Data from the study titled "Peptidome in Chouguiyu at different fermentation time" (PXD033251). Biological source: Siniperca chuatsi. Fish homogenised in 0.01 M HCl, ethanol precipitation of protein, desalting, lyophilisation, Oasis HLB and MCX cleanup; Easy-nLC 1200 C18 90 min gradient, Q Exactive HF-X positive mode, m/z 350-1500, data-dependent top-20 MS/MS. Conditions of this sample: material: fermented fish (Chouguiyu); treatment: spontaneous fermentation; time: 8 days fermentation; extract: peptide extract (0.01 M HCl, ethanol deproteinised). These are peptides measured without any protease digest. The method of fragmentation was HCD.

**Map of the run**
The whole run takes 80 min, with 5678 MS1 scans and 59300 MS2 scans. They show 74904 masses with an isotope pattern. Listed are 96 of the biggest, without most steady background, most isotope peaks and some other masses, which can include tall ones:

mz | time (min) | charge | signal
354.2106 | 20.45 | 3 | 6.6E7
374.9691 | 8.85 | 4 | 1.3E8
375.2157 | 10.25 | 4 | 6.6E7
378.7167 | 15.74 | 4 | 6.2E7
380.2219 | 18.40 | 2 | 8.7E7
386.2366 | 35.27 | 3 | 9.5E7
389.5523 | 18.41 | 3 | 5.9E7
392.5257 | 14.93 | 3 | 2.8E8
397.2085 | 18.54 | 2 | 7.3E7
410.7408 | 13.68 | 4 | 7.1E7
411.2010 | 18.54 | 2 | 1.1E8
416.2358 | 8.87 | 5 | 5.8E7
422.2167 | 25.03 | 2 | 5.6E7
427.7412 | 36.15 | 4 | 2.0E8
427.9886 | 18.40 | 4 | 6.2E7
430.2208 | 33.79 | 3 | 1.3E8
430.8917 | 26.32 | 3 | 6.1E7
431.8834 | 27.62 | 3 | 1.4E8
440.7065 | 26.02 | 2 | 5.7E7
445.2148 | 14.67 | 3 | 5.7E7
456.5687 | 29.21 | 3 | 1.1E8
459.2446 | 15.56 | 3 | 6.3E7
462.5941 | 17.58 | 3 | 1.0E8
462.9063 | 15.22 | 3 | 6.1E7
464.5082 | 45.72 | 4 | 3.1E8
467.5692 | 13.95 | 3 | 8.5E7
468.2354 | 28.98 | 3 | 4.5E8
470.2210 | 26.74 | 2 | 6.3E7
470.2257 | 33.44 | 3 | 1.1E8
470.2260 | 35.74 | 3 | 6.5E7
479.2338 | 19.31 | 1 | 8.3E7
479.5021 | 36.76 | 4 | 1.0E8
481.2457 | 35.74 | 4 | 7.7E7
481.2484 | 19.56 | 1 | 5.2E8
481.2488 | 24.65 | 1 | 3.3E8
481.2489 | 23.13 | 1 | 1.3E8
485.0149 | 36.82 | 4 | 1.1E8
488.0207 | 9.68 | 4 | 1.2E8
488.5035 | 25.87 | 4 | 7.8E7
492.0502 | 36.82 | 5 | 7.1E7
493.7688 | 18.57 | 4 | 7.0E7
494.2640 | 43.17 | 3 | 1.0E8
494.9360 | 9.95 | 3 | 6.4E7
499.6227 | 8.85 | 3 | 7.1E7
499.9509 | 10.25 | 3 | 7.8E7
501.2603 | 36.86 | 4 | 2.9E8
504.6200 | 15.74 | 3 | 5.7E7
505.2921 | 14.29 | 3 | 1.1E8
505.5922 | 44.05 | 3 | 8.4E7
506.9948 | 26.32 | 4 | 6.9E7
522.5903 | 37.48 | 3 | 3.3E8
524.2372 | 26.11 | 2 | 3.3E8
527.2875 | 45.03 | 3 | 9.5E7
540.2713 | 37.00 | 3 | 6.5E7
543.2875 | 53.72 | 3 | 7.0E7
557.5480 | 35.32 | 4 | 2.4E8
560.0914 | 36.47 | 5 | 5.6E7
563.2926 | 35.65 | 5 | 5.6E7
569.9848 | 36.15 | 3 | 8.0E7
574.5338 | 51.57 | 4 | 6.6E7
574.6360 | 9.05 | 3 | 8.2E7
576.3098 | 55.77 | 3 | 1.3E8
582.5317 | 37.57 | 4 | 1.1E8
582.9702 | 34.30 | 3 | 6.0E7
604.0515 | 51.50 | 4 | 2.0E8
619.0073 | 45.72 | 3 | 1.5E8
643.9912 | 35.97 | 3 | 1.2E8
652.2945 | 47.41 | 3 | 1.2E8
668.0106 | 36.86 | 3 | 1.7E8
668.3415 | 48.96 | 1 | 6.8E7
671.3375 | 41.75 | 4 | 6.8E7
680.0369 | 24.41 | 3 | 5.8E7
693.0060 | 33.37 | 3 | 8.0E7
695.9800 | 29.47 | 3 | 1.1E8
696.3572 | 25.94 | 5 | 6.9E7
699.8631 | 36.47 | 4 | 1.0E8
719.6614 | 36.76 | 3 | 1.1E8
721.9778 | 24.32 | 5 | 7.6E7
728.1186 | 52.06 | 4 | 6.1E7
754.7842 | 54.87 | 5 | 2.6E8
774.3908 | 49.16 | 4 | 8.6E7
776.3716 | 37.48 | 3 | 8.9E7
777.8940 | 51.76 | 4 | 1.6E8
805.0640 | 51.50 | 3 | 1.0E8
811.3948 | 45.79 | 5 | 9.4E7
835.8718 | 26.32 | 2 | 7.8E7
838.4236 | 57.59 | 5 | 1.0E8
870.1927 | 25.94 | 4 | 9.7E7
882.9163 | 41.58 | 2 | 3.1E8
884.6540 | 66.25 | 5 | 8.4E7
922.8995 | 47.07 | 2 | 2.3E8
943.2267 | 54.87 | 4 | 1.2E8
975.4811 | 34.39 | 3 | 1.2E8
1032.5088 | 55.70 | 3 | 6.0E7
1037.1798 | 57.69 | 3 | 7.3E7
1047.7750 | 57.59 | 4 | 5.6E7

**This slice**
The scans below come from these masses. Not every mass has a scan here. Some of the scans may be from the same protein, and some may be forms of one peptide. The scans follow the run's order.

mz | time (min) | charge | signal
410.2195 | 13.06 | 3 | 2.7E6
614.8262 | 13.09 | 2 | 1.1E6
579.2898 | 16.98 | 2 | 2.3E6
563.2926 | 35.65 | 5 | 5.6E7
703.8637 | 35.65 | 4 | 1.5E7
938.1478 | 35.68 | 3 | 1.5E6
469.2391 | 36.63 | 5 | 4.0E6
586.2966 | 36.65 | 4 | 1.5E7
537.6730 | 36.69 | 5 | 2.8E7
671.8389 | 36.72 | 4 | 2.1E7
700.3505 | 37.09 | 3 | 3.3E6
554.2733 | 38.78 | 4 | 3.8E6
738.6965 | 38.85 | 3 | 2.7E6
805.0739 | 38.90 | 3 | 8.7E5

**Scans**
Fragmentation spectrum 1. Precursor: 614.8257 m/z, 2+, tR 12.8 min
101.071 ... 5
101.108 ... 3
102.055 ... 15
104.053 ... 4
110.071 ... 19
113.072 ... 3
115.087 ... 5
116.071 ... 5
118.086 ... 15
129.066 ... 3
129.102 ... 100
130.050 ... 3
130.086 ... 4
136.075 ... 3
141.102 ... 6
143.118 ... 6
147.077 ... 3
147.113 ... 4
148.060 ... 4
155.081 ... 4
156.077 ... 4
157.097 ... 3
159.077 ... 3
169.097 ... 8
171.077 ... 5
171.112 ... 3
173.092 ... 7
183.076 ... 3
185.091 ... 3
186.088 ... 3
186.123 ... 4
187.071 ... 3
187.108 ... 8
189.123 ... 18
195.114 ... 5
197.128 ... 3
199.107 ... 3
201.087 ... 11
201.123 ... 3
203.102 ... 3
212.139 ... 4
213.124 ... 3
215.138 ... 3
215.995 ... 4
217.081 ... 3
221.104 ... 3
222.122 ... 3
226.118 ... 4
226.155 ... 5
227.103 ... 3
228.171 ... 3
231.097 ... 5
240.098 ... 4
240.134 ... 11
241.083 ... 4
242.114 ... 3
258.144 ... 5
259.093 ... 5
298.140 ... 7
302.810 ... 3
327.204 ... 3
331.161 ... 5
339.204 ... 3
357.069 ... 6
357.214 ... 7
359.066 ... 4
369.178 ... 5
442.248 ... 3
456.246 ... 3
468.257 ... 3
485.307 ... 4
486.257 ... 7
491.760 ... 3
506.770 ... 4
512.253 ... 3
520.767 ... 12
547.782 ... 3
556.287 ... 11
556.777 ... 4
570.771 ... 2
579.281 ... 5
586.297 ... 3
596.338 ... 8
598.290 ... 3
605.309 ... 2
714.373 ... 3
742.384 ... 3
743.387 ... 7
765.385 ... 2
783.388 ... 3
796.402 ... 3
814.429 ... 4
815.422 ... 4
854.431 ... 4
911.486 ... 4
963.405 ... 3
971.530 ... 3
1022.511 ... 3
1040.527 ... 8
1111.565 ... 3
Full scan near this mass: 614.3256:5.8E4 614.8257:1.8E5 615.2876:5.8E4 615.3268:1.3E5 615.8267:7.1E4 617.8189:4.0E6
Assignments: 118.086 = y1 +V, 189.123 = y2 +A, 486.257 = y5 +PAE, 258.144 = b2 +KE, 357.214 = b3 +V, 485.307 = b4 +K, 911.486 = b8, 456.246 = b8(2+), 1040.527 = b9 +E, 520.767 = b9(2+), 1111.565 = b10 +A, 556.287 = b10(2+), 171.112 = y2-H2O, 854.431 = y8-H2O, 240.134 = b2-H2O, 339.204 = b3-H2O, 596.338 = b5-H2O, 1022.511 = b9-H2O, 512.253 = b9-NH3(2+), 101.108 = a1, 298.140 = internal EPA, 369.178 = internal PAEA, 102.055 = imm. E
Likeliest peptide: KEVKEEPAEAV [0.99]
From: Troponin I (B9VJM2, Siniperca chuatsi)

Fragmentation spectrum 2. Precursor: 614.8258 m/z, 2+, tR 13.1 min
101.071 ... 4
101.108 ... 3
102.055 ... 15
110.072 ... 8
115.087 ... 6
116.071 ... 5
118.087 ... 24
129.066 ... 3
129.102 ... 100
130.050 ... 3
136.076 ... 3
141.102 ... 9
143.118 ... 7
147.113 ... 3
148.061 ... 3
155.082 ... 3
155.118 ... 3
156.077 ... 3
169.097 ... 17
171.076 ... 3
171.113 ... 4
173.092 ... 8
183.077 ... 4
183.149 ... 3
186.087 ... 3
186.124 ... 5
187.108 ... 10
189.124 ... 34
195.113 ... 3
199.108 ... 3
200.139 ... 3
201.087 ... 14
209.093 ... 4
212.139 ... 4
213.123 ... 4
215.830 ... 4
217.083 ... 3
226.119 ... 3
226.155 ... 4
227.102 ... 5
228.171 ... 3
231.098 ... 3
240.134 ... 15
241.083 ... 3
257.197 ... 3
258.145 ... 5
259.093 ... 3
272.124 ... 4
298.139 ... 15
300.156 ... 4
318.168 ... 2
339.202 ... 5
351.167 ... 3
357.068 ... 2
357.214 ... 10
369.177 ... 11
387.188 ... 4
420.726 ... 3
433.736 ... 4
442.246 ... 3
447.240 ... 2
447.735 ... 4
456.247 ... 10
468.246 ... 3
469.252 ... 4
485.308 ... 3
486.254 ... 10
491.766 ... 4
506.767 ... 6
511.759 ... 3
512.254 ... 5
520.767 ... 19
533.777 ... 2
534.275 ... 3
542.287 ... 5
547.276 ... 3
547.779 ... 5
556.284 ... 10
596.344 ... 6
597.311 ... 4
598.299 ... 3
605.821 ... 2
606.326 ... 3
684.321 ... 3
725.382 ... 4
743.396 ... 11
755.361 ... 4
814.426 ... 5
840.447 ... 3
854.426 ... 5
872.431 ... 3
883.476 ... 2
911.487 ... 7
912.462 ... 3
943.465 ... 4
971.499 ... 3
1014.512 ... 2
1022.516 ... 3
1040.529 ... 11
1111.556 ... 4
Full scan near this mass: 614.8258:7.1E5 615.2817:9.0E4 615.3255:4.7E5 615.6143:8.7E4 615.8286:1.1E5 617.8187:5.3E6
The same precursor as scan 1 and at about the same time. The peaks in common include that scan's b8(2+), b9, b9(2+), b10, b10(2+), y1, y2 and y5.
Assignments: 118.087 = y1 +V, 189.124 = y2 +A, 318.168 = y3 +E, 486.254 = y5 +PA, 872.431 = y8 +KEE, 971.499 = y9 +V, 258.145 = b2 +KE, 357.214 = b3 +V, 485.308 = b4 +K, 743.396 = b6 +EE, 840.447 = b7 +P, 420.726 = b7(2+), 911.487 = b8 +A, 456.247 = b8(2+), 1040.529 = b9 +E, 520.767 = b9(2+), 1111.556 = b10 +A, 556.284 = b10(2+), 171.113 = y2-H2O, 300.156 = y3-H2O, 468.246 = y5-H2O, 854.426 = y8-H2O, 240.134 = b2-H2O, 339.202 = b3-H2O, 596.344 = b5-H2O, 725.382 = b6-H2O, 447.240 = b8-H2O(2+), 447.735 = b8-NH3(2+), 1022.516 = b9-H2O, 511.759 = b9-H2O(2+), 512.254 = b9-NH3(2+), 547.276 = b10-H2O(2+), 547.779 = b10-NH3(2+), 101.108 = a1, 605.821 = parent-H2O(2+), 272.124 = internal AEA, 298.139 = internal EPA, 369.177 = internal PAEA, 387.188 = internal KEE, 102.055 = imm. E, 606.326 = parent-H2O(2+) isotope
Likeliest peptide: KEVKEEPAEAV [0.99]
From: Troponin I (B9VJM2, Siniperca chuatsi)

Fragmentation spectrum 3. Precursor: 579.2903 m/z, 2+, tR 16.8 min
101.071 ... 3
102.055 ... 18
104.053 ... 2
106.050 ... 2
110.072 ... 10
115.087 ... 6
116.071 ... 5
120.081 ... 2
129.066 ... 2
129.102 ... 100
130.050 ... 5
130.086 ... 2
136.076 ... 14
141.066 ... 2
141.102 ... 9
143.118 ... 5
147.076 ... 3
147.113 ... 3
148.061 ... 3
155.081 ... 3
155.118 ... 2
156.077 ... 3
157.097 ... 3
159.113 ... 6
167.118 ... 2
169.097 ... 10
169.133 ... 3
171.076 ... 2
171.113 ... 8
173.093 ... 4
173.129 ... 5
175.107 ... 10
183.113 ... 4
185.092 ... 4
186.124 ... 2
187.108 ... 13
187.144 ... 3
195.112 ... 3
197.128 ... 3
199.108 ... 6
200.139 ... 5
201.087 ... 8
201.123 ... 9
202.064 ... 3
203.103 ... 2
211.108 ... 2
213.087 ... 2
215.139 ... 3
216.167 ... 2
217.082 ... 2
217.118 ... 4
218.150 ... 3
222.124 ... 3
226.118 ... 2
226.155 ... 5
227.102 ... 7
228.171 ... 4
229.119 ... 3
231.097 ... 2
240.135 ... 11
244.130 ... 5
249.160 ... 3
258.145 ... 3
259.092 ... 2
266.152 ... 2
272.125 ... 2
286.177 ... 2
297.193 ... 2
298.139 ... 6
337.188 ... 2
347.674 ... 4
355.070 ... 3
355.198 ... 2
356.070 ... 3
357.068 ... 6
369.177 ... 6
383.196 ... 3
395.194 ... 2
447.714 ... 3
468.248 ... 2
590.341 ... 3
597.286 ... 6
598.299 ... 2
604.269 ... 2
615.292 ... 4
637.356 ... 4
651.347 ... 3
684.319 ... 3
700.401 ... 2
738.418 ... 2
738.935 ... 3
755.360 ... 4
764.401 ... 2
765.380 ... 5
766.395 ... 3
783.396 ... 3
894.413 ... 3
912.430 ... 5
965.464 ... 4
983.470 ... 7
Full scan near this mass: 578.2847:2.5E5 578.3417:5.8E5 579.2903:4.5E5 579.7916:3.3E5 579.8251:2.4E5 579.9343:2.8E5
Assignments: 175.107 = y2 +VG, 229.119 = b2 +EV, 615.292 = b5 +KEE, 783.396 = b7 +PA, 912.430 = b8 +E, 983.470 = b9 +A, 157.097 = y2-H2O, 211.108 = b2-H2O, 468.248 = b4-H2O, 597.286 = b5-H2O, 347.674 = b6-H2O(2+), 765.380 = b7-H2O, 383.196 = b7-H2O(2+), 894.413 = b8-H2O, 447.714 = b8-H2O(2+), 965.464 = b9-H2O, 102.055 = a1, 201.123 = a2
Likeliest peptide: EVKEEPAEAVG [0.85]
From: Troponin I (B9VJM2, Siniperca chuatsi)

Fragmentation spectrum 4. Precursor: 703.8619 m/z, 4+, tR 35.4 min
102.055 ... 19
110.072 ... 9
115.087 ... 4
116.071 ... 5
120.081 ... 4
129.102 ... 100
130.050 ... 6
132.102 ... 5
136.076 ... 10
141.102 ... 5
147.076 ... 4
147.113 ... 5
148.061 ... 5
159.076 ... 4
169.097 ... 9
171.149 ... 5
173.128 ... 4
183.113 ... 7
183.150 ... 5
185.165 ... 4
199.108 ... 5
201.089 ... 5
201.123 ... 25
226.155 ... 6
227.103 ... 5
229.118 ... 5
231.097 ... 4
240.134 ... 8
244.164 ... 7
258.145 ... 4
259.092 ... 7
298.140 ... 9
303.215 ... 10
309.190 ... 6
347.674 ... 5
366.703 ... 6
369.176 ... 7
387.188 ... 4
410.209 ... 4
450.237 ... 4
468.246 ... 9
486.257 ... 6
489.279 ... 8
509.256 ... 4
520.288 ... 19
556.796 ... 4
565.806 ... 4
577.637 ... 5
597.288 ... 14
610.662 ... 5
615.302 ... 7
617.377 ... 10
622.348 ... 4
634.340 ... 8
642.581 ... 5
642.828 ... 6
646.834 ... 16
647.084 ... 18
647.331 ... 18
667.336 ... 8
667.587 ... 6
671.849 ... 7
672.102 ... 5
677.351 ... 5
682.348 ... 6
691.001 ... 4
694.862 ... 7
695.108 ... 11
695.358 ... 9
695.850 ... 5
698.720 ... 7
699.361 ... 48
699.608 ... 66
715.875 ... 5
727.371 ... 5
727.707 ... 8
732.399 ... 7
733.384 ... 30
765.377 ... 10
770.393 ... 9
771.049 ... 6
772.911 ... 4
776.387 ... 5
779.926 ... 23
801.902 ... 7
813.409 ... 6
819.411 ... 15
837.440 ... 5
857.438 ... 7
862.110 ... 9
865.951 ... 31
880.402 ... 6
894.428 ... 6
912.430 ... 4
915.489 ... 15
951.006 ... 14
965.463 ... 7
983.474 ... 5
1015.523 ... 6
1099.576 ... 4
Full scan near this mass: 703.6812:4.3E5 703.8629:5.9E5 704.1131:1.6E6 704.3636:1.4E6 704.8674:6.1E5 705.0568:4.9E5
Against scan 3, the neutral mass is about 1654.85 Da heavier. Shared peaks include scan 3's b2, b5, b8 and b9.
Assignments: 147.113 = y1 +K, 303.215 = y2 +R, 489.279 = y4 +AD, 617.377 = y5 +K, 309.190 = y5(2+), 732.399 = y6 +D, 366.703 = y6(2+), 779.926 = y12(2+), 520.288 = y12(3+), 837.440 = y13(2+) +D, 865.951 = y14(2+) +G, 577.637 = y14(3+), 915.489 = y15(2+) +V, 610.662 = y15(3+), 951.006 = y16(2+) +A, 634.340 = y16(3+), 1015.523 = y17(2+) +E, 677.351 = y17(3+), 1099.576 = y19(2+) +PA, 733.384 = y19(3+), 776.387 = y20(3+) +E, 819.411 = y21(3+) +E, 862.110 = y22(3+) +K, 646.834 = y22(4+), 229.118 = b2 +EV, 486.257 = b4 +KE, 615.302 = b5 +E, 912.430 = b8 +PAE, 983.474 = b9 +A, 129.102 = y1-H2O, 857.438 = y14-NH3(2+), 468.246 = b4-H2O, 597.288 = b5-H2O, 347.674 = b6-H2O(2+), 765.377 = b7-H2O, 894.428 = b8-H2O, 965.463 = b9-H2O, 102.055 = a1, 201.123 = a2, 699.361 = parent-H2O(4+), 699.608 = parent-NH3(4+), 141.102 = internal PA-CO, 169.097 = internal PA, 199.108 = internal EP-CO, 201.089 = internal AE, 227.103 = internal EP, 231.097 = internal EE-CO, 240.134 = internal KE-H2O, 258.145 = internal KE, 259.092 = internal EE, 298.140 = internal EPA, 369.176 = internal PAEA, 387.188 = internal KEE, 647.084 = y22(4+) isotope, 647.331 = y22(4+) 2nd isotope
Likeliest peptide: EVKEEPAEAVGDWRKNIEDKADRK [0.99]
From: Troponin I (B9VJM2, Siniperca chuatsi)

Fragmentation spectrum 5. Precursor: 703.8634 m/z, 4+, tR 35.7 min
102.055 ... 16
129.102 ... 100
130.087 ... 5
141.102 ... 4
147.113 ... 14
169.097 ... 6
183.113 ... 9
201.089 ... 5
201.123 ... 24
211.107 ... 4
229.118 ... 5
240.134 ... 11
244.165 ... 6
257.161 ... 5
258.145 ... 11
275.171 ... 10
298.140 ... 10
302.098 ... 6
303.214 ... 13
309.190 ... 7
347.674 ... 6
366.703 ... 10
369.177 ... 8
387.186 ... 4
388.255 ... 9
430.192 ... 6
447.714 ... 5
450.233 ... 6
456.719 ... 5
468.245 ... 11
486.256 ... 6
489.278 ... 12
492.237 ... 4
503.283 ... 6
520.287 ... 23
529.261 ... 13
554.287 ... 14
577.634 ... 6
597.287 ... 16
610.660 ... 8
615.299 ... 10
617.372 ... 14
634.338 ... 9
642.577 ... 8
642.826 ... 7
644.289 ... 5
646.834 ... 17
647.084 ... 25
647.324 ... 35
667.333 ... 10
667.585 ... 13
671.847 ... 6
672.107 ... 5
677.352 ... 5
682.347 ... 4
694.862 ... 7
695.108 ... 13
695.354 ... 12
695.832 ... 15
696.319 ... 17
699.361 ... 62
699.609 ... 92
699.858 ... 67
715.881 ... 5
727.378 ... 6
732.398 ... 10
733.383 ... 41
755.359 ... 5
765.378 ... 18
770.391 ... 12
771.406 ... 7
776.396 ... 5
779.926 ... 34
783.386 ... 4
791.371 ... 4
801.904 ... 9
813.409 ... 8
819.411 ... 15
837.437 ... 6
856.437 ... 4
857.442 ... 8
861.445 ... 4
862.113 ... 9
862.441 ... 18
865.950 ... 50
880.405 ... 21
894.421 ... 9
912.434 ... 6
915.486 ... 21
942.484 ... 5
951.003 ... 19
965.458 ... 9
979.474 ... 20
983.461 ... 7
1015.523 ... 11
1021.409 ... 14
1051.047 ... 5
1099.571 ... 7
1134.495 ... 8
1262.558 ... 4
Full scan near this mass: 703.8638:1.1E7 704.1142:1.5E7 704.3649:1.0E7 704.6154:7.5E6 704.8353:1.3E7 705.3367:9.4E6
The same precursor as scan 4 and at about the same time. The peaks in common include scan 4's y17(2+), y17(3+), y19(2+), y19(3+), y20(3+), y21(3+), y22(3+) and y22(4+).
Assignments: 147.113 = y1 +K, 303.214 = y2 +R, 489.278 = y4 +AD, 617.372 = y5 +K, 309.190 = y5(2+), 732.398 = y6 +D, 366.703 = y6(2+), 861.445 = y7 +E, 779.926 = y12(2+), 520.287 = y12(3+), 837.437 = y13(2+) +D, 865.950 = y14(2+) +G, 577.634 = y14(3+), 915.486 = y15(2+) +V, 610.660 = y15(3+), 951.003 = y16(2+) +A, 634.338 = y16(3+), 1015.523 = y17(2+) +E, 677.352 = y17(3+), 1051.047 = y18(2+) +A, 1099.571 = y19(2+) +P, 733.383 = y19(3+), 776.396 = y20(3+) +E, 819.411 = y21(3+) +E, 862.113 = y22(3+) +K, 646.834 = y22(4+), 229.118 = b2 +EV, 486.256 = b4 +KE, 615.299 = b5 +E, 783.386 = b7 +PA, 912.434 = b8 +E, 456.719 = b8(2+), 983.461 = b9 +A, 492.237 = b9(2+), 129.102 = y1-H2O, 130.087 = y1-NH3, 771.406 = y12-NH3(2+), 857.442 = y14-NH3(2+), 942.484 = y16-NH3(2+), 211.107 = b2-H2O, 468.245 = b4-H2O, 597.287 = b5-H2O, 347.674 = b6-H2O(2+), 765.378 = b7-H2O, 894.421 = b8-H2O, 447.714 = b8-H2O(2+), 965.458 = b9-H2O, 102.055 = a1, 201.123 = a2, 699.361 = parent-H2O(4+), 699.609 = parent-NH3(4+), 141.102 = internal PA-CO, 169.097 = internal PA, 240.134 = internal KE-H2O, 258.145 = internal KE, 298.140 = internal EPA, 369.177 = internal PAEA, 387.186 = internal KEE, 430.192 = internal DKAD, 647.084 = y22(4+) isotope, 699.858 = parent-NH3(4+) isotope, 862.441 = y22(3+) isotope
Likeliest peptide: EVKEEPAEAVGDWRKNIEDKADRK [0.99]
From: Troponin I (B9VJM2, Siniperca chuatsi)

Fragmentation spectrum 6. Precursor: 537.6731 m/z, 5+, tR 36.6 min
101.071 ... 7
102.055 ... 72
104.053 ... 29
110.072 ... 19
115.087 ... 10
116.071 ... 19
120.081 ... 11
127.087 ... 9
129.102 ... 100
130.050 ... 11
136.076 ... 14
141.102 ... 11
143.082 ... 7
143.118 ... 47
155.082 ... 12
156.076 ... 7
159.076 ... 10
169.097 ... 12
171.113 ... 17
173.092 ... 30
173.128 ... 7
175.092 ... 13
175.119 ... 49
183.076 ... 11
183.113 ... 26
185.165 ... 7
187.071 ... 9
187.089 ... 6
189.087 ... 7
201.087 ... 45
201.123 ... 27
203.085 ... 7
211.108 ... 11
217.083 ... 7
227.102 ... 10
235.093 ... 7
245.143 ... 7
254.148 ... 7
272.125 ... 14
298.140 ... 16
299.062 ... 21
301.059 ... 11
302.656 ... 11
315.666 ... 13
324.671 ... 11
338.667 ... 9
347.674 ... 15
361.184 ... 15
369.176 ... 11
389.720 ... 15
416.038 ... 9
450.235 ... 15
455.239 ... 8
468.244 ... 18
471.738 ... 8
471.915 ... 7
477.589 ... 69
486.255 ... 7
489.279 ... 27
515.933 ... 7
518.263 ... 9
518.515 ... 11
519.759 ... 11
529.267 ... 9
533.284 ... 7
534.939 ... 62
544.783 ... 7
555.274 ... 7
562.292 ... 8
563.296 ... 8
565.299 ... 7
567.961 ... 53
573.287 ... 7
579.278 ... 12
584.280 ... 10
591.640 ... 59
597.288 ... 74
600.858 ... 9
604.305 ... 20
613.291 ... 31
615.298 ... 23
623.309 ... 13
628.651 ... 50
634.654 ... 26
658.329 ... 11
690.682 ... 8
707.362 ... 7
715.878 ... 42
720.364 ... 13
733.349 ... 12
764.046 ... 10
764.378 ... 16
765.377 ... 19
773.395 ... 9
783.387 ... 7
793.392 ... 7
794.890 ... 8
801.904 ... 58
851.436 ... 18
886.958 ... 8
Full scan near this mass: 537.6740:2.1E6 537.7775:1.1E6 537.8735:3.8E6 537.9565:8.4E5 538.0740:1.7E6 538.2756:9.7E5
Compared with scan 4, the neutral mass is about 128.09 Da lighter. Shared peaks include that scan's b4 and b5. Moved by the same mass, divided by the ion's charge: scan 4's y2 to 175.119 (y1 here), y4 to 361.184 (y3 here), y5 to 489.279 (y4 here), y5(2+) to 245.143 (y4(2+) here), y6 to 604.305 (y5 here).
Assignments: 175.119 = y1 +R, 361.184 = y3 +AD, 489.279 = y4 +K, 245.143 = y4(2+), 604.305 = y5 +D, 302.656 = y5(2+), 733.349 = y6 +E, 544.783 = y9(2+) +KNI, 715.878 = y11(2+) +WR, 477.589 = y11(3+), 773.395 = y12(2+) +D, 515.933 = y12(3+), 801.904 = y13(2+) +G, 534.939 = y13(3+), 851.436 = y14(2+) +V, 567.961 = y14(3+), 886.958 = y15(2+) +A, 591.640 = y15(3+), 634.654 = y16(3+) +E, 658.329 = y17(3+) +A, 690.682 = y18(3+) +P, 486.255 = b4, 615.298 = b5 +E, 783.387 = b7 +PA, 471.738 = y8-H2O(2+), 707.362 = y11-NH3(2+), 793.392 = y13-NH3(2+), 211.108 = b2-H2O, 468.244 = b4-H2O, 597.288 = b5-H2O, 347.674 = b6-H2O(2+), 765.377 = b7-H2O, 102.055 = a1, 201.123 = a2, 141.102 = internal PA-CO, 143.118 = internal AV-CO, 159.076 = internal AD-CO, 169.097 = internal PA, 171.113 = internal AV, 173.092 = internal AE-CO, 183.076 = internal AE-H2O, 187.071 = internal AD, 201.087 = internal AE, 227.102 = internal EP, 272.125 = internal AEA, 298.140 = internal EPA, 369.176 = internal PAEA
Likeliest peptide: EVKEEPAEAVGDWRKNIEDKADR [0.99]
From: Troponin I (B9VJM2, Siniperca chuatsi)

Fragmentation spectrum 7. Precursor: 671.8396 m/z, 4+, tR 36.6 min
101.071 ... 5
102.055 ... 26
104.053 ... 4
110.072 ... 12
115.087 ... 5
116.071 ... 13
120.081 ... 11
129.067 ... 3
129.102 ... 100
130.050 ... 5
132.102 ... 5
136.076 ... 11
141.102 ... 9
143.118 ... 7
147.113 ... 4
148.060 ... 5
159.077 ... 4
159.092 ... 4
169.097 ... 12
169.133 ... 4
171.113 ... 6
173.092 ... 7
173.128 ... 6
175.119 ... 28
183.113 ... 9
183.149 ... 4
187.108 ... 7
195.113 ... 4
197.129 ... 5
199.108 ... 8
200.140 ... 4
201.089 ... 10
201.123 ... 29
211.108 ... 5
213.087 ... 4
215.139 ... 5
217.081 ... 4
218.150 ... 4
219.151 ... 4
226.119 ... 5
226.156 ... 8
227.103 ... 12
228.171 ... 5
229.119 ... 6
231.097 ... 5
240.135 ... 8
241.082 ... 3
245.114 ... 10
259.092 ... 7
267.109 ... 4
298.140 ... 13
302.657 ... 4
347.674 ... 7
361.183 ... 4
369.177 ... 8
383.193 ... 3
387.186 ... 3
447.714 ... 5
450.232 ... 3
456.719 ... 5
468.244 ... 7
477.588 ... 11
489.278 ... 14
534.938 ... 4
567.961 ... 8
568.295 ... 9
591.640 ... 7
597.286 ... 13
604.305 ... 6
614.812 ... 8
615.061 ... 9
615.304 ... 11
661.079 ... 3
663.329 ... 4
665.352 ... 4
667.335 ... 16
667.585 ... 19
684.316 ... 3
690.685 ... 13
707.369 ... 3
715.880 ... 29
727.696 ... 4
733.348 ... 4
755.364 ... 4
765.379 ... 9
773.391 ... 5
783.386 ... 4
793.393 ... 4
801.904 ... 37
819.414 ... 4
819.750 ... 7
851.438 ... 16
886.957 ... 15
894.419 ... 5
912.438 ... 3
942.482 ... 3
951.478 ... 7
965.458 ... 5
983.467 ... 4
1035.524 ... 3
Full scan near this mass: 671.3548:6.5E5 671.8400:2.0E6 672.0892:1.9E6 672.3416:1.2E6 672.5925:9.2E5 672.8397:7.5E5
The same neutral mass as scan 6, in a different charge state and at about the same time. Shared peaks include scan 6's y12(2+), y13(2+), y13(3+), y14(2+), y14(3+), y15(2+), y15(3+) and y18(3+).
Assignments: 175.119 = y1 +R, 361.183 = y3 +AD, 489.278 = y4 +K, 604.305 = y5 +D, 302.657 = y5(2+), 733.348 = y6 +E, 715.880 = y11(2+), 477.588 = y11(3+), 773.391 = y12(2+) +D, 801.904 = y13(2+) +G, 534.938 = y13(3+), 851.438 = y14(2+) +V, 567.961 = y14(3+), 886.957 = y15(2+) +A, 591.640 = y15(3+), 951.478 = y16(2+) +E, 1035.524 = y18(2+) +PA, 690.685 = y18(3+), 819.414 = y21(3+) +KEE, 614.812 = y21(4+), 229.119 = b2 +EV, 615.304 = b5 +KEE, 783.386 = b7 +PA, 912.438 = b8 +E, 456.719 = b8(2+), 983.467 = b9 +A, 707.369 = y11-NH3(2+), 793.393 = y13-NH3(2+), 211.108 = b2-H2O, 468.244 = b4-H2O, 597.286 = b5-H2O, 347.674 = b6-H2O(2+), 765.379 = b7-H2O, 383.193 = b7-H2O(2+), 894.419 = b8-H2O, 447.714 = b8-H2O(2+), 965.458 = b9-H2O, 102.055 = a1, 201.123 = a2, 667.335 = parent-H2O(4+), 667.585 = parent-NH3(4+), 141.102 = internal PA-CO, 143.118 = internal AV-CO, 169.097 = internal PA, 171.113 = internal AV, 173.092 = internal AE-CO, 199.108 = internal EP-CO, 200.140 = internal KA, 201.089 = internal AE, 227.103 = internal EP, 228.171 = internal VK, 231.097 = internal EE-CO, 241.082 = internal EE-H2O, 259.092 = internal EE, 298.140 = internal EPA, 369.177 = internal PAEA, 387.186 = internal KEE, 159.092 = imm. W, 568.295 = y14(3+) isotope, 615.061 = y21(4+) isotope, 819.750 = y21(3+) isotope
Likeliest peptide: EVKEEPAEAVGDWRKNIEDKADR [0.99]
From: Troponin I (B9VJM2, Siniperca chuatsi)

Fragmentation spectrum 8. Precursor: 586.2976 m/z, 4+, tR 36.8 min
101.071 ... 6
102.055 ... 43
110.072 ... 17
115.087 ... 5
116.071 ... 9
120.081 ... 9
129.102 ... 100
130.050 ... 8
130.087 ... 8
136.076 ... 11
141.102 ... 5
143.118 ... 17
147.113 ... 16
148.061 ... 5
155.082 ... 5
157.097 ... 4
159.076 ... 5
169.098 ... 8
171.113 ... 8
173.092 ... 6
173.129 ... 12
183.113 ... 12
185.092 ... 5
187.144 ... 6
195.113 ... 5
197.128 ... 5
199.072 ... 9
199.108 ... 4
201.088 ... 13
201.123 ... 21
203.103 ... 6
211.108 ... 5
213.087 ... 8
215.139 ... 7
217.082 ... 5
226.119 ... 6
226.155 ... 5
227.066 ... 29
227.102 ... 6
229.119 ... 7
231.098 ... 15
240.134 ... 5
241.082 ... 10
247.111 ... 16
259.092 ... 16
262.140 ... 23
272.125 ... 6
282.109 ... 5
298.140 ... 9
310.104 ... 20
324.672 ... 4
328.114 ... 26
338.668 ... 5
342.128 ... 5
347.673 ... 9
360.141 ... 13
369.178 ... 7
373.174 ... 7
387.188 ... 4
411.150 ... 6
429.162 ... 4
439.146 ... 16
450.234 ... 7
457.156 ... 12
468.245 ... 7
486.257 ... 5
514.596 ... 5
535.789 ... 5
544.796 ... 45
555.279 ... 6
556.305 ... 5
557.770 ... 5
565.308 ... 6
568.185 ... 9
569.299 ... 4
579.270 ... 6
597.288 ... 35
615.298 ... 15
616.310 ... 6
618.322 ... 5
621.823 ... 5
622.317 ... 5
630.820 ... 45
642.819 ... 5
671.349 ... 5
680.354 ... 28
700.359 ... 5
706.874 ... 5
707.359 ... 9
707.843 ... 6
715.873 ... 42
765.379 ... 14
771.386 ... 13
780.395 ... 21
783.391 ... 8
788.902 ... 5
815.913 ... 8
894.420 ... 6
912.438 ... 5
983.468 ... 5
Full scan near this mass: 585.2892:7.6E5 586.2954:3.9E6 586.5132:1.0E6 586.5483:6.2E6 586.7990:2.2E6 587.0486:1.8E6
Against scan 6, the neutral mass is about 342.17 Da lighter. Shared peaks include that scan's b4, b5 and b7. Shifted by that mass, divided by the ion's charge: scan 6's y4 to 147.113 (y1 here), y5 to 262.140 (y2 here), y11(2+) to 544.796 (y8(2+) here), y13(2+) to 630.820 (y10(2+) here), y14(2+) to 680.354 (y11(2+) here).
Assignments: 147.113 = y1 +K, 262.140 = y2 +D, 544.796 = y8(2+), 630.820 = y10(2+) +GD, 680.354 = y11(2+) +V, 715.873 = y12(2+) +A, 780.395 = y13(2+) +E, 815.913 = y14(2+) +A, 229.119 = b2 +EV, 486.257 = b4 +KE, 615.298 = b5 +E, 783.391 = b7 +PA, 912.438 = b8 +E, 983.468 = b9 +A, 129.102 = y1-H2O, 130.087 = y1-NH3, 373.174 = y3-H2O, 535.789 = y8-H2O(2+), 671.349 = y11-H2O(2+), 706.874 = y12-H2O(2+), 707.359 = y12-NH3(2+), 771.386 = y13-H2O(2+), 211.108 = b2-H2O, 468.245 = b4-H2O, 597.288 = b5-H2O, 347.673 = b6-H2O(2+), 765.379 = b7-H2O, 894.420 = b8-H2O, 102.055 = a1, 201.123 = a2, 141.102 = internal PA-CO, 143.118 = internal AV-CO, 157.097 = internal VG, 169.098 = internal PA, 171.113 = internal AV, 173.092 = internal AE-CO, 199.108 = internal EP-CO, 201.088 = internal AE, 227.102 = internal EP, 231.098 = internal EE-CO, 241.082 = internal EE-H2O, 259.092 = internal EE, 272.125 = internal AEA, 298.140 = internal EPA, 369.178 = internal PAEA, 387.188 = internal KEE
Likeliest peptide: EVKEEPAEAVGDWRKNIEDK [0.99]
From: Troponin I (B9VJM2, Siniperca chuatsi)

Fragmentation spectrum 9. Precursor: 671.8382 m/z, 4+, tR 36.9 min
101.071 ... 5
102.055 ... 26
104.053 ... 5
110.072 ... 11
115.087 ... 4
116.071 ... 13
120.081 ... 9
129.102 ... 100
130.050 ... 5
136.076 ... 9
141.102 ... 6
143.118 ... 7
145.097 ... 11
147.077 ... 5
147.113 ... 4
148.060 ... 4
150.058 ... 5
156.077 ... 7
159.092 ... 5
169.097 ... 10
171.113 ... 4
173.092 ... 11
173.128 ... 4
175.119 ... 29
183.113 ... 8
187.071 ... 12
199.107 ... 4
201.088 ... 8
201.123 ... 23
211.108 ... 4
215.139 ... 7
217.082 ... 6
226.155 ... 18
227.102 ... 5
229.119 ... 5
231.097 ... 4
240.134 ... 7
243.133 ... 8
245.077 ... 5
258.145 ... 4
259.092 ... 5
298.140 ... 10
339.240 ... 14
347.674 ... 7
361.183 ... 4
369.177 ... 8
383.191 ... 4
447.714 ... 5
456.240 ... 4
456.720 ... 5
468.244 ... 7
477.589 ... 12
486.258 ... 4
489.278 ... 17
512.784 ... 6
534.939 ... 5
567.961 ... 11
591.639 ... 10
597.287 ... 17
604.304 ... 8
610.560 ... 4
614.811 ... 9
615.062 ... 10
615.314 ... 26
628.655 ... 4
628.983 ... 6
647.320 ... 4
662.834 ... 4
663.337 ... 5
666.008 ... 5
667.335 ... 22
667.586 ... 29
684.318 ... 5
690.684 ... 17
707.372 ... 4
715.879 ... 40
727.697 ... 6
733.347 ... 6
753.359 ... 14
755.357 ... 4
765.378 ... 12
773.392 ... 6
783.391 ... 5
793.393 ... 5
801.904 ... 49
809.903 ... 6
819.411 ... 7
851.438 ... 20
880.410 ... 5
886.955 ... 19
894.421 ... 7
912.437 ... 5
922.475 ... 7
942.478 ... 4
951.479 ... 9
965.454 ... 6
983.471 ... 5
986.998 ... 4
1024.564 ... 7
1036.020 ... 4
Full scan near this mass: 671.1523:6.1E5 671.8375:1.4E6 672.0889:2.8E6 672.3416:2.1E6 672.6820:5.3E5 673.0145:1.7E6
The same neutral mass as scan 6, at another charge and at about the same time. Shared peaks include scan 6's y12(2+), y13(2+), y13(3+), y14(2+), y14(3+), y15(2+), y15(3+) and y18(3+).
Assignments: 175.119 = y1 +R, 361.183 = y3 +AD, 489.278 = y4 +K, 604.304 = y5 +D, 733.347 = y6 +E, 715.879 = y11(2+), 477.589 = y11(3+), 773.392 = y12(2+) +D, 801.904 = y13(2+) +G, 534.939 = y13(3+), 851.438 = y14(2+) +V, 567.961 = y14(3+), 886.955 = y15(2+) +A, 591.639 = y15(3+), 951.479 = y16(2+) +E, 986.998 = y17(2+) +A, 690.684 = y18(3+) +P, 819.411 = y21(3+) +KEE, 614.811 = y21(4+), 229.119 = b2 +EV, 486.258 = b4 +KE, 783.391 = b7 +EPA, 912.437 = b8 +E, 456.720 = b8(2+), 983.471 = b9 +A, 707.372 = y11-NH3(2+), 793.393 = y13-NH3(2+), 211.108 = b2-H2O, 468.244 = b4-H2O, 597.287 = b5-H2O, 347.674 = b6-H2O(2+), 765.378 = b7-H2O, 383.191 = b7-H2O(2+), 894.421 = b8-H2O, 447.714 = b8-H2O(2+), 965.454 = b9-H2O, 102.055 = a1, 201.123 = a2, 667.335 = parent-H2O(4+), 667.586 = parent-NH3(4+), 141.102 = internal PA-CO, 143.118 = internal AV-CO, 169.097 = internal PA, 171.113 = internal AV, 173.092 = internal AE-CO, 187.071 = internal AD, 199.107 = internal EP-CO, 201.088 = internal AE, 215.139 = internal IE-CO, 217.082 = internal ED-CO, 227.102 = internal EP, 231.097 = internal EE-CO, 240.134 = internal KE-H2O, 243.133 = internal IE, 245.077 = internal ED, 258.145 = internal KE, 259.092 = internal EE, 298.140 = internal EPA, 369.177 = internal PAEA, 159.092 = imm. W, 615.062 = y21(4+) isotope, 615.314 = y21(4+) 2nd isotope
Likeliest peptide: EVKEEPAEAVGDWRKNIEDKADR [0.99]
From: Troponin I (B9VJM2, Siniperca chuatsi)

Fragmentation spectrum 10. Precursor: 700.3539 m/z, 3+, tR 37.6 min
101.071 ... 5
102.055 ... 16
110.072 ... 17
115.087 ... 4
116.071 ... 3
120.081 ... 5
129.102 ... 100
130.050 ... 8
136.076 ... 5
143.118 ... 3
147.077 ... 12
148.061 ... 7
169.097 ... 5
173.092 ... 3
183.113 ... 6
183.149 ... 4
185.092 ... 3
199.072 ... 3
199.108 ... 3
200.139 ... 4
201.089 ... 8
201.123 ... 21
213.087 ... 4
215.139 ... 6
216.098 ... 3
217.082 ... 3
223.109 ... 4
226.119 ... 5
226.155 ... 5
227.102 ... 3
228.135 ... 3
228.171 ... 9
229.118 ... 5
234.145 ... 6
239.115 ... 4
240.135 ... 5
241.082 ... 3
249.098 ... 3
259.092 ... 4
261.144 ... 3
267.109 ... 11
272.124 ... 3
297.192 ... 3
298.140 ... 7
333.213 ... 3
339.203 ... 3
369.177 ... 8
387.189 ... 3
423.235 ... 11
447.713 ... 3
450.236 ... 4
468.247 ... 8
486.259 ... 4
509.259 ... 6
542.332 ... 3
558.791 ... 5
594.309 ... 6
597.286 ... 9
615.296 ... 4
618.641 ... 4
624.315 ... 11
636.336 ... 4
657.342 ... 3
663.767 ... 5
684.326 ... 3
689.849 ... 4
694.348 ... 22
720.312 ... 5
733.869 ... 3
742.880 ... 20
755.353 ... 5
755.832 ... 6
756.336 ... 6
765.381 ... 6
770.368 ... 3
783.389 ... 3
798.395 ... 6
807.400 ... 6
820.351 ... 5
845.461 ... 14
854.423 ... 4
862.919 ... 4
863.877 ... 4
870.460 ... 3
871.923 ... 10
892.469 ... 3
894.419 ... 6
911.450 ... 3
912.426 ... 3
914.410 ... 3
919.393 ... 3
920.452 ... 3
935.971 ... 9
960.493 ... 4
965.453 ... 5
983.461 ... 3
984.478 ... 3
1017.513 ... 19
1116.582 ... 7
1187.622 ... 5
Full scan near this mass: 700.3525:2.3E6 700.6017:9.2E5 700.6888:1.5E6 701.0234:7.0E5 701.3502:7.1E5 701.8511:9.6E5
Relative to scan 8, this peptide measures about 243.12 Da lighter. Shared peaks include that scan's b2, b4, b5, b7, b8 and b9. Shifted by that mass, divided by the ion's charge: scan 8's y8(2+) to 423.235 (y6(2+) here), y10(2+) to 509.259 (y8(2+) here), y11(2+) to 558.791 (y9(2+) here), y12(2+) to 594.309 (y10(2+) here), y14(2+) to 694.348 (y12(2+) here).
Assignments: 148.061 = y1 +E, 261.144 = y2 +I, 845.461 = y6, 423.235 = y6(2+), 960.493 = y7 +D, 1017.513 = y8 +G, 509.259 = y8(2+), 1116.582 = y9 +V, 558.791 = y9(2+), 1187.622 = y10 +A, 594.309 = y10(2+), 694.348 = y12(2+) +AE, 742.880 = y13(2+) +P, 807.400 = y14(2+) +E, 871.923 = y15(2+) +E, 935.971 = y16(2+) +K, 624.315 = y16(3+), 657.342 = y17(3+) +V, 229.118 = b2 +EV, 486.259 = b4 +KE, 615.296 = b5 +E, 783.389 = b7 +PA, 912.426 = b8 +E, 983.461 = b9 +A, 130.050 = y1-H2O, 733.869 = y13-H2O(2+), 798.395 = y14-H2O(2+), 339.203 = b3-H2O, 468.247 = b4-H2O, 597.286 = b5-H2O, 765.381 = b7-H2O, 894.419 = b8-H2O, 447.713 = b8-H2O(2+), 965.453 = b9-H2O, 854.423 = b15-NH3(2+), 911.450 = b16-NH3(2+), 102.055 = a1, 201.123 = a2, 169.097 = internal PA, 173.092 = internal AE-CO, 199.108 = internal EP-CO, 200.139 = internal NI-CO, 201.089 = internal AE, 227.102 = internal EP, 228.135 = internal NI, 228.171 = internal VK, 241.082 = internal EE-H2O, 259.092 = internal EE, 272.124 = internal AEA, 298.140 = internal EPA, 369.177 = internal PAEA, 387.189 = internal KEE
Likeliest peptide: EVKEEPAEAVGDWRKNIE [0.99]
From: Troponin I (B9VJM2, Siniperca chuatsi)

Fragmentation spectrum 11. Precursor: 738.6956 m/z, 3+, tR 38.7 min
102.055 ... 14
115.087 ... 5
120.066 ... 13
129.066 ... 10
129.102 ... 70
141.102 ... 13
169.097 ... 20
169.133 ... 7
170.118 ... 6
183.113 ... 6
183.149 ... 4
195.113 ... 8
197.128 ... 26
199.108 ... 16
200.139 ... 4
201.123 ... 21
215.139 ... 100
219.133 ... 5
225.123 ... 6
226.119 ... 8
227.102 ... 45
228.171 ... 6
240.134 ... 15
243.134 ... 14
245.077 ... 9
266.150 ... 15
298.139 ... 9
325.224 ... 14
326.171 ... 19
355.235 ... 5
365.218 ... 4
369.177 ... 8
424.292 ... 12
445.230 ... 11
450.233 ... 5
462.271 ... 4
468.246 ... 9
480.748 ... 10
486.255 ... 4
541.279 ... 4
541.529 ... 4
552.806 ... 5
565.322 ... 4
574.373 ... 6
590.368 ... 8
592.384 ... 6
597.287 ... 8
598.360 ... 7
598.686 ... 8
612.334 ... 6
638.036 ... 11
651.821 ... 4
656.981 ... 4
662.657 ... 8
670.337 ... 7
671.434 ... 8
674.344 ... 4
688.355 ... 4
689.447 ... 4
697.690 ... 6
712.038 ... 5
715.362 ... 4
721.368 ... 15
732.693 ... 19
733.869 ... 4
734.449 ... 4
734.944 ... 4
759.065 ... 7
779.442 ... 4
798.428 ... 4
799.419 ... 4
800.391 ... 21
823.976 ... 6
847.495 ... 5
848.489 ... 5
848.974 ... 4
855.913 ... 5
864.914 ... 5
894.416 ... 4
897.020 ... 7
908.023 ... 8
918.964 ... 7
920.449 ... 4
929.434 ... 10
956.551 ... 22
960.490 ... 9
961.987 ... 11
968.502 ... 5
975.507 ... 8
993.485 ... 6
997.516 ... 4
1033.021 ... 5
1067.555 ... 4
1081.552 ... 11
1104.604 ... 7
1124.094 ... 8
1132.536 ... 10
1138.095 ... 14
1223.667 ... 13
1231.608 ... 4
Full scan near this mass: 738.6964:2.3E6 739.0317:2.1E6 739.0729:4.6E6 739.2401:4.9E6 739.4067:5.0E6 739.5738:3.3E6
Compared with scan 10, this peptide measures about 115.03 Da heavier. The peaks in common include that scan's b4. Shifted by that mass, divided by the ion's charge: scan 10's y6 to 960.490 (y7 here), y6(2+) to 480.748 (y7(2+) here), y8 to 1132.536 (y9 here), y9 to 1231.608 (y10 here), y10(2+) to 651.821 (y11(2+) here).
Assignments: 960.490 = y7, 480.748 = y7(2+), 1132.536 = y9 +GD, 1231.608 = y10 +V, 651.821 = y11(2+) +A, 800.391 = y14(2+) +PAE, 864.914 = y15(2+) +E, 929.434 = y16(2+) +E, 993.485 = y17(2+) +K, 662.657 = y17(3+), 486.255 = b4, 245.077 = y2-H2O, 855.913 = y15-H2O(2+), 468.246 = b4-H2O, 597.287 = b5-H2O, 894.416 = b8-H2O, 102.055 = a1, 201.123 = a2, 732.693 = parent-H2O(3+)
Likeliest peptide: EVKEEPAEAVGDWRKNIED [0.90]
From: Troponin I (B9VJM2, Siniperca chuatsi)

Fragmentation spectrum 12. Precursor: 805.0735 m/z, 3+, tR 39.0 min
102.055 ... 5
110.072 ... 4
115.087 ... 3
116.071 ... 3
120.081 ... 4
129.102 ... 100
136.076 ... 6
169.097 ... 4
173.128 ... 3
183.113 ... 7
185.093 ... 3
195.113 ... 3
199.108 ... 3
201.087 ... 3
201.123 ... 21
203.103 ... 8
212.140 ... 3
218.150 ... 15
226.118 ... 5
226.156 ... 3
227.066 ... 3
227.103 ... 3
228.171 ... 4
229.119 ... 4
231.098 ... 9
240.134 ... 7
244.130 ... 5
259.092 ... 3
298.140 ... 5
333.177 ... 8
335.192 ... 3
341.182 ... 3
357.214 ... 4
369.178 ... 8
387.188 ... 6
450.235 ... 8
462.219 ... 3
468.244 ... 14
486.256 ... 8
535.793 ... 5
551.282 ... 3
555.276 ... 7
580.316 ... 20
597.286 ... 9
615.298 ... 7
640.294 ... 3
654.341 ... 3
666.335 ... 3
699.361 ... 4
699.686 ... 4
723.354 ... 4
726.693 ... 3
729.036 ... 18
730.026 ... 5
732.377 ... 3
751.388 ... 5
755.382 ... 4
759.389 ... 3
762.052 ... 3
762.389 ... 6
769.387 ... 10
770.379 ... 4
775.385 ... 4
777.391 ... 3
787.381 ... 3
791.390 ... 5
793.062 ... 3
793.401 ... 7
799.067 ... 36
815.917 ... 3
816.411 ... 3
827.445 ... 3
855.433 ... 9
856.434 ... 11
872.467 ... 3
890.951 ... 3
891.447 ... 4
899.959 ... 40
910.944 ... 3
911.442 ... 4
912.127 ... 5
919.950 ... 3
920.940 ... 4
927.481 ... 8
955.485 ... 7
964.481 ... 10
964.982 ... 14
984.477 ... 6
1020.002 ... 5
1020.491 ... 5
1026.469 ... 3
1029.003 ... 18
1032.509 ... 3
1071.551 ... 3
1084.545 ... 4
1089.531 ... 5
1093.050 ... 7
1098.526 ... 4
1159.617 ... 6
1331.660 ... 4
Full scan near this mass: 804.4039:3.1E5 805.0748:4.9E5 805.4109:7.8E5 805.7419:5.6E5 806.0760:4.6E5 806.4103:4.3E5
Against scan 8, this peptide measures about 71.04 Da heavier. Shared peaks include that scan's b2, b4 and b5. Shifted by that mass, divided by the ion's charge: scan 8's y1 to 218.150 (y2 here), y2 to 333.177 (y3 here), y8(2+) to 580.316 (y9(2+) here), y10(2+) to 666.335 (y11(2+) here), y12(2+) to 751.388 (y13(2+) here).
Assignments: 218.150 = y2 +KA, 333.177 = y3 +D, 462.219 = y4 +E, 1159.617 = y9, 580.316 = y9(2+), 1331.660 = y11 +GD, 666.335 = y11(2+), 751.388 = y13(2+) +AV, 815.917 = y14(2+) +E, 899.959 = y16(2+) +PA, 964.481 = y17(2+) +E, 1029.003 = y18(2+) +E, 1093.050 = y19(2+) +K, 729.036 = y19(3+), 762.052 = y20(3+) +V, 229.119 = b2 +EV, 357.214 = b3 +K, 486.256 = b4 +E, 615.298 = b5 +E, 919.950 = b16(2+), 1098.526 = b19(2+) +IED, 890.951 = y16-H2O(2+), 891.447 = y16-NH3(2+), 955.485 = y17-H2O(2+), 1020.002 = y18-H2O(2+), 1020.491 = y18-NH3(2+), 1084.545 = y19-NH3(2+), 468.244 = b4-H2O, 597.286 = b5-H2O, 910.944 = b16-H2O(2+), 911.442 = b16-NH3(2+), 1032.509 = b18-NH3(2+), 1089.531 = b19-H2O(2+), 102.055 = a1, 201.123 = a2, 799.067 = parent-H2O(3+), 169.097 = internal PA, 199.108 = internal EP-CO, 201.087 = internal AE, 227.103 = internal EP, 228.171 = internal VK, 231.098 = internal EE-CO, 244.130 = internal DK, 259.092 = internal EE, 298.140 = internal EPA, 369.178 = internal PAEA, 387.188 = internal KEE, 762.389 = y20(3+) isotope, 964.982 = y17(2+) isotope
Likeliest peptide: EVKEEPAEAVGDWRKNIEDKA [0.99]
From: Troponin I (B9VJM2, Siniperca chuatsi)

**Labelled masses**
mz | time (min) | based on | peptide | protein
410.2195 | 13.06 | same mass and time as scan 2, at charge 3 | KEVKEEPAEAV | Troponin I (B9VJM2)
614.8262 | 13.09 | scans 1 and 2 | KEVKEEPAEAV | Troponin I (B9VJM2)
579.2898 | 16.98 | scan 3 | EVKEEPAEAVG | Troponin I (B9VJM2)
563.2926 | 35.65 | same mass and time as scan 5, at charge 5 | EVKEEPAEAVGDWRKNIEDKADRK | Troponin I (B9VJM2)
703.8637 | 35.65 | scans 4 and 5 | EVKEEPAEAVGDWRKNIEDKADRK | Troponin I (B9VJM2)
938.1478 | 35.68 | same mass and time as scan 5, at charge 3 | EVKEEPAEAVGDWRKNIEDKADRK | Troponin I (B9VJM2)
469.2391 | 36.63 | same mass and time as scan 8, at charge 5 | EVKEEPAEAVGDWRKNIEDK | Troponin I (B9VJM2)
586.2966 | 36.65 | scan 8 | EVKEEPAEAVGDWRKNIEDK | Troponin I (B9VJM2)
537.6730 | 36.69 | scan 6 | EVKEEPAEAVGDWRKNIEDKADR | Troponin I (B9VJM2)
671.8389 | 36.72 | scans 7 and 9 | EVKEEPAEAVGDWRKNIEDKADR | Troponin I (B9VJM2)
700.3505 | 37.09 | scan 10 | EVKEEPAEAVGDWRKNIE | Troponin I (B9VJM2)
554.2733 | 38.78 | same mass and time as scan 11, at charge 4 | EVKEEPAEAVGDWRKNIED | Troponin I (B9VJM2)
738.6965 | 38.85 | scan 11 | EVKEEPAEAVGDWRKNIED | Troponin I (B9VJM2)
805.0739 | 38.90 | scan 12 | EVKEEPAEAVGDWRKNIEDKA | Troponin I (B9VJM2)

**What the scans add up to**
- Scans 1, 2, 3, 4, 5, 6, 7, 8, 9, 10, 11 and 12: 8 peptides of Troponin I (B9VJM2, Siniperca chuatsi). These scans cover residues 141-165 of its 171 residues.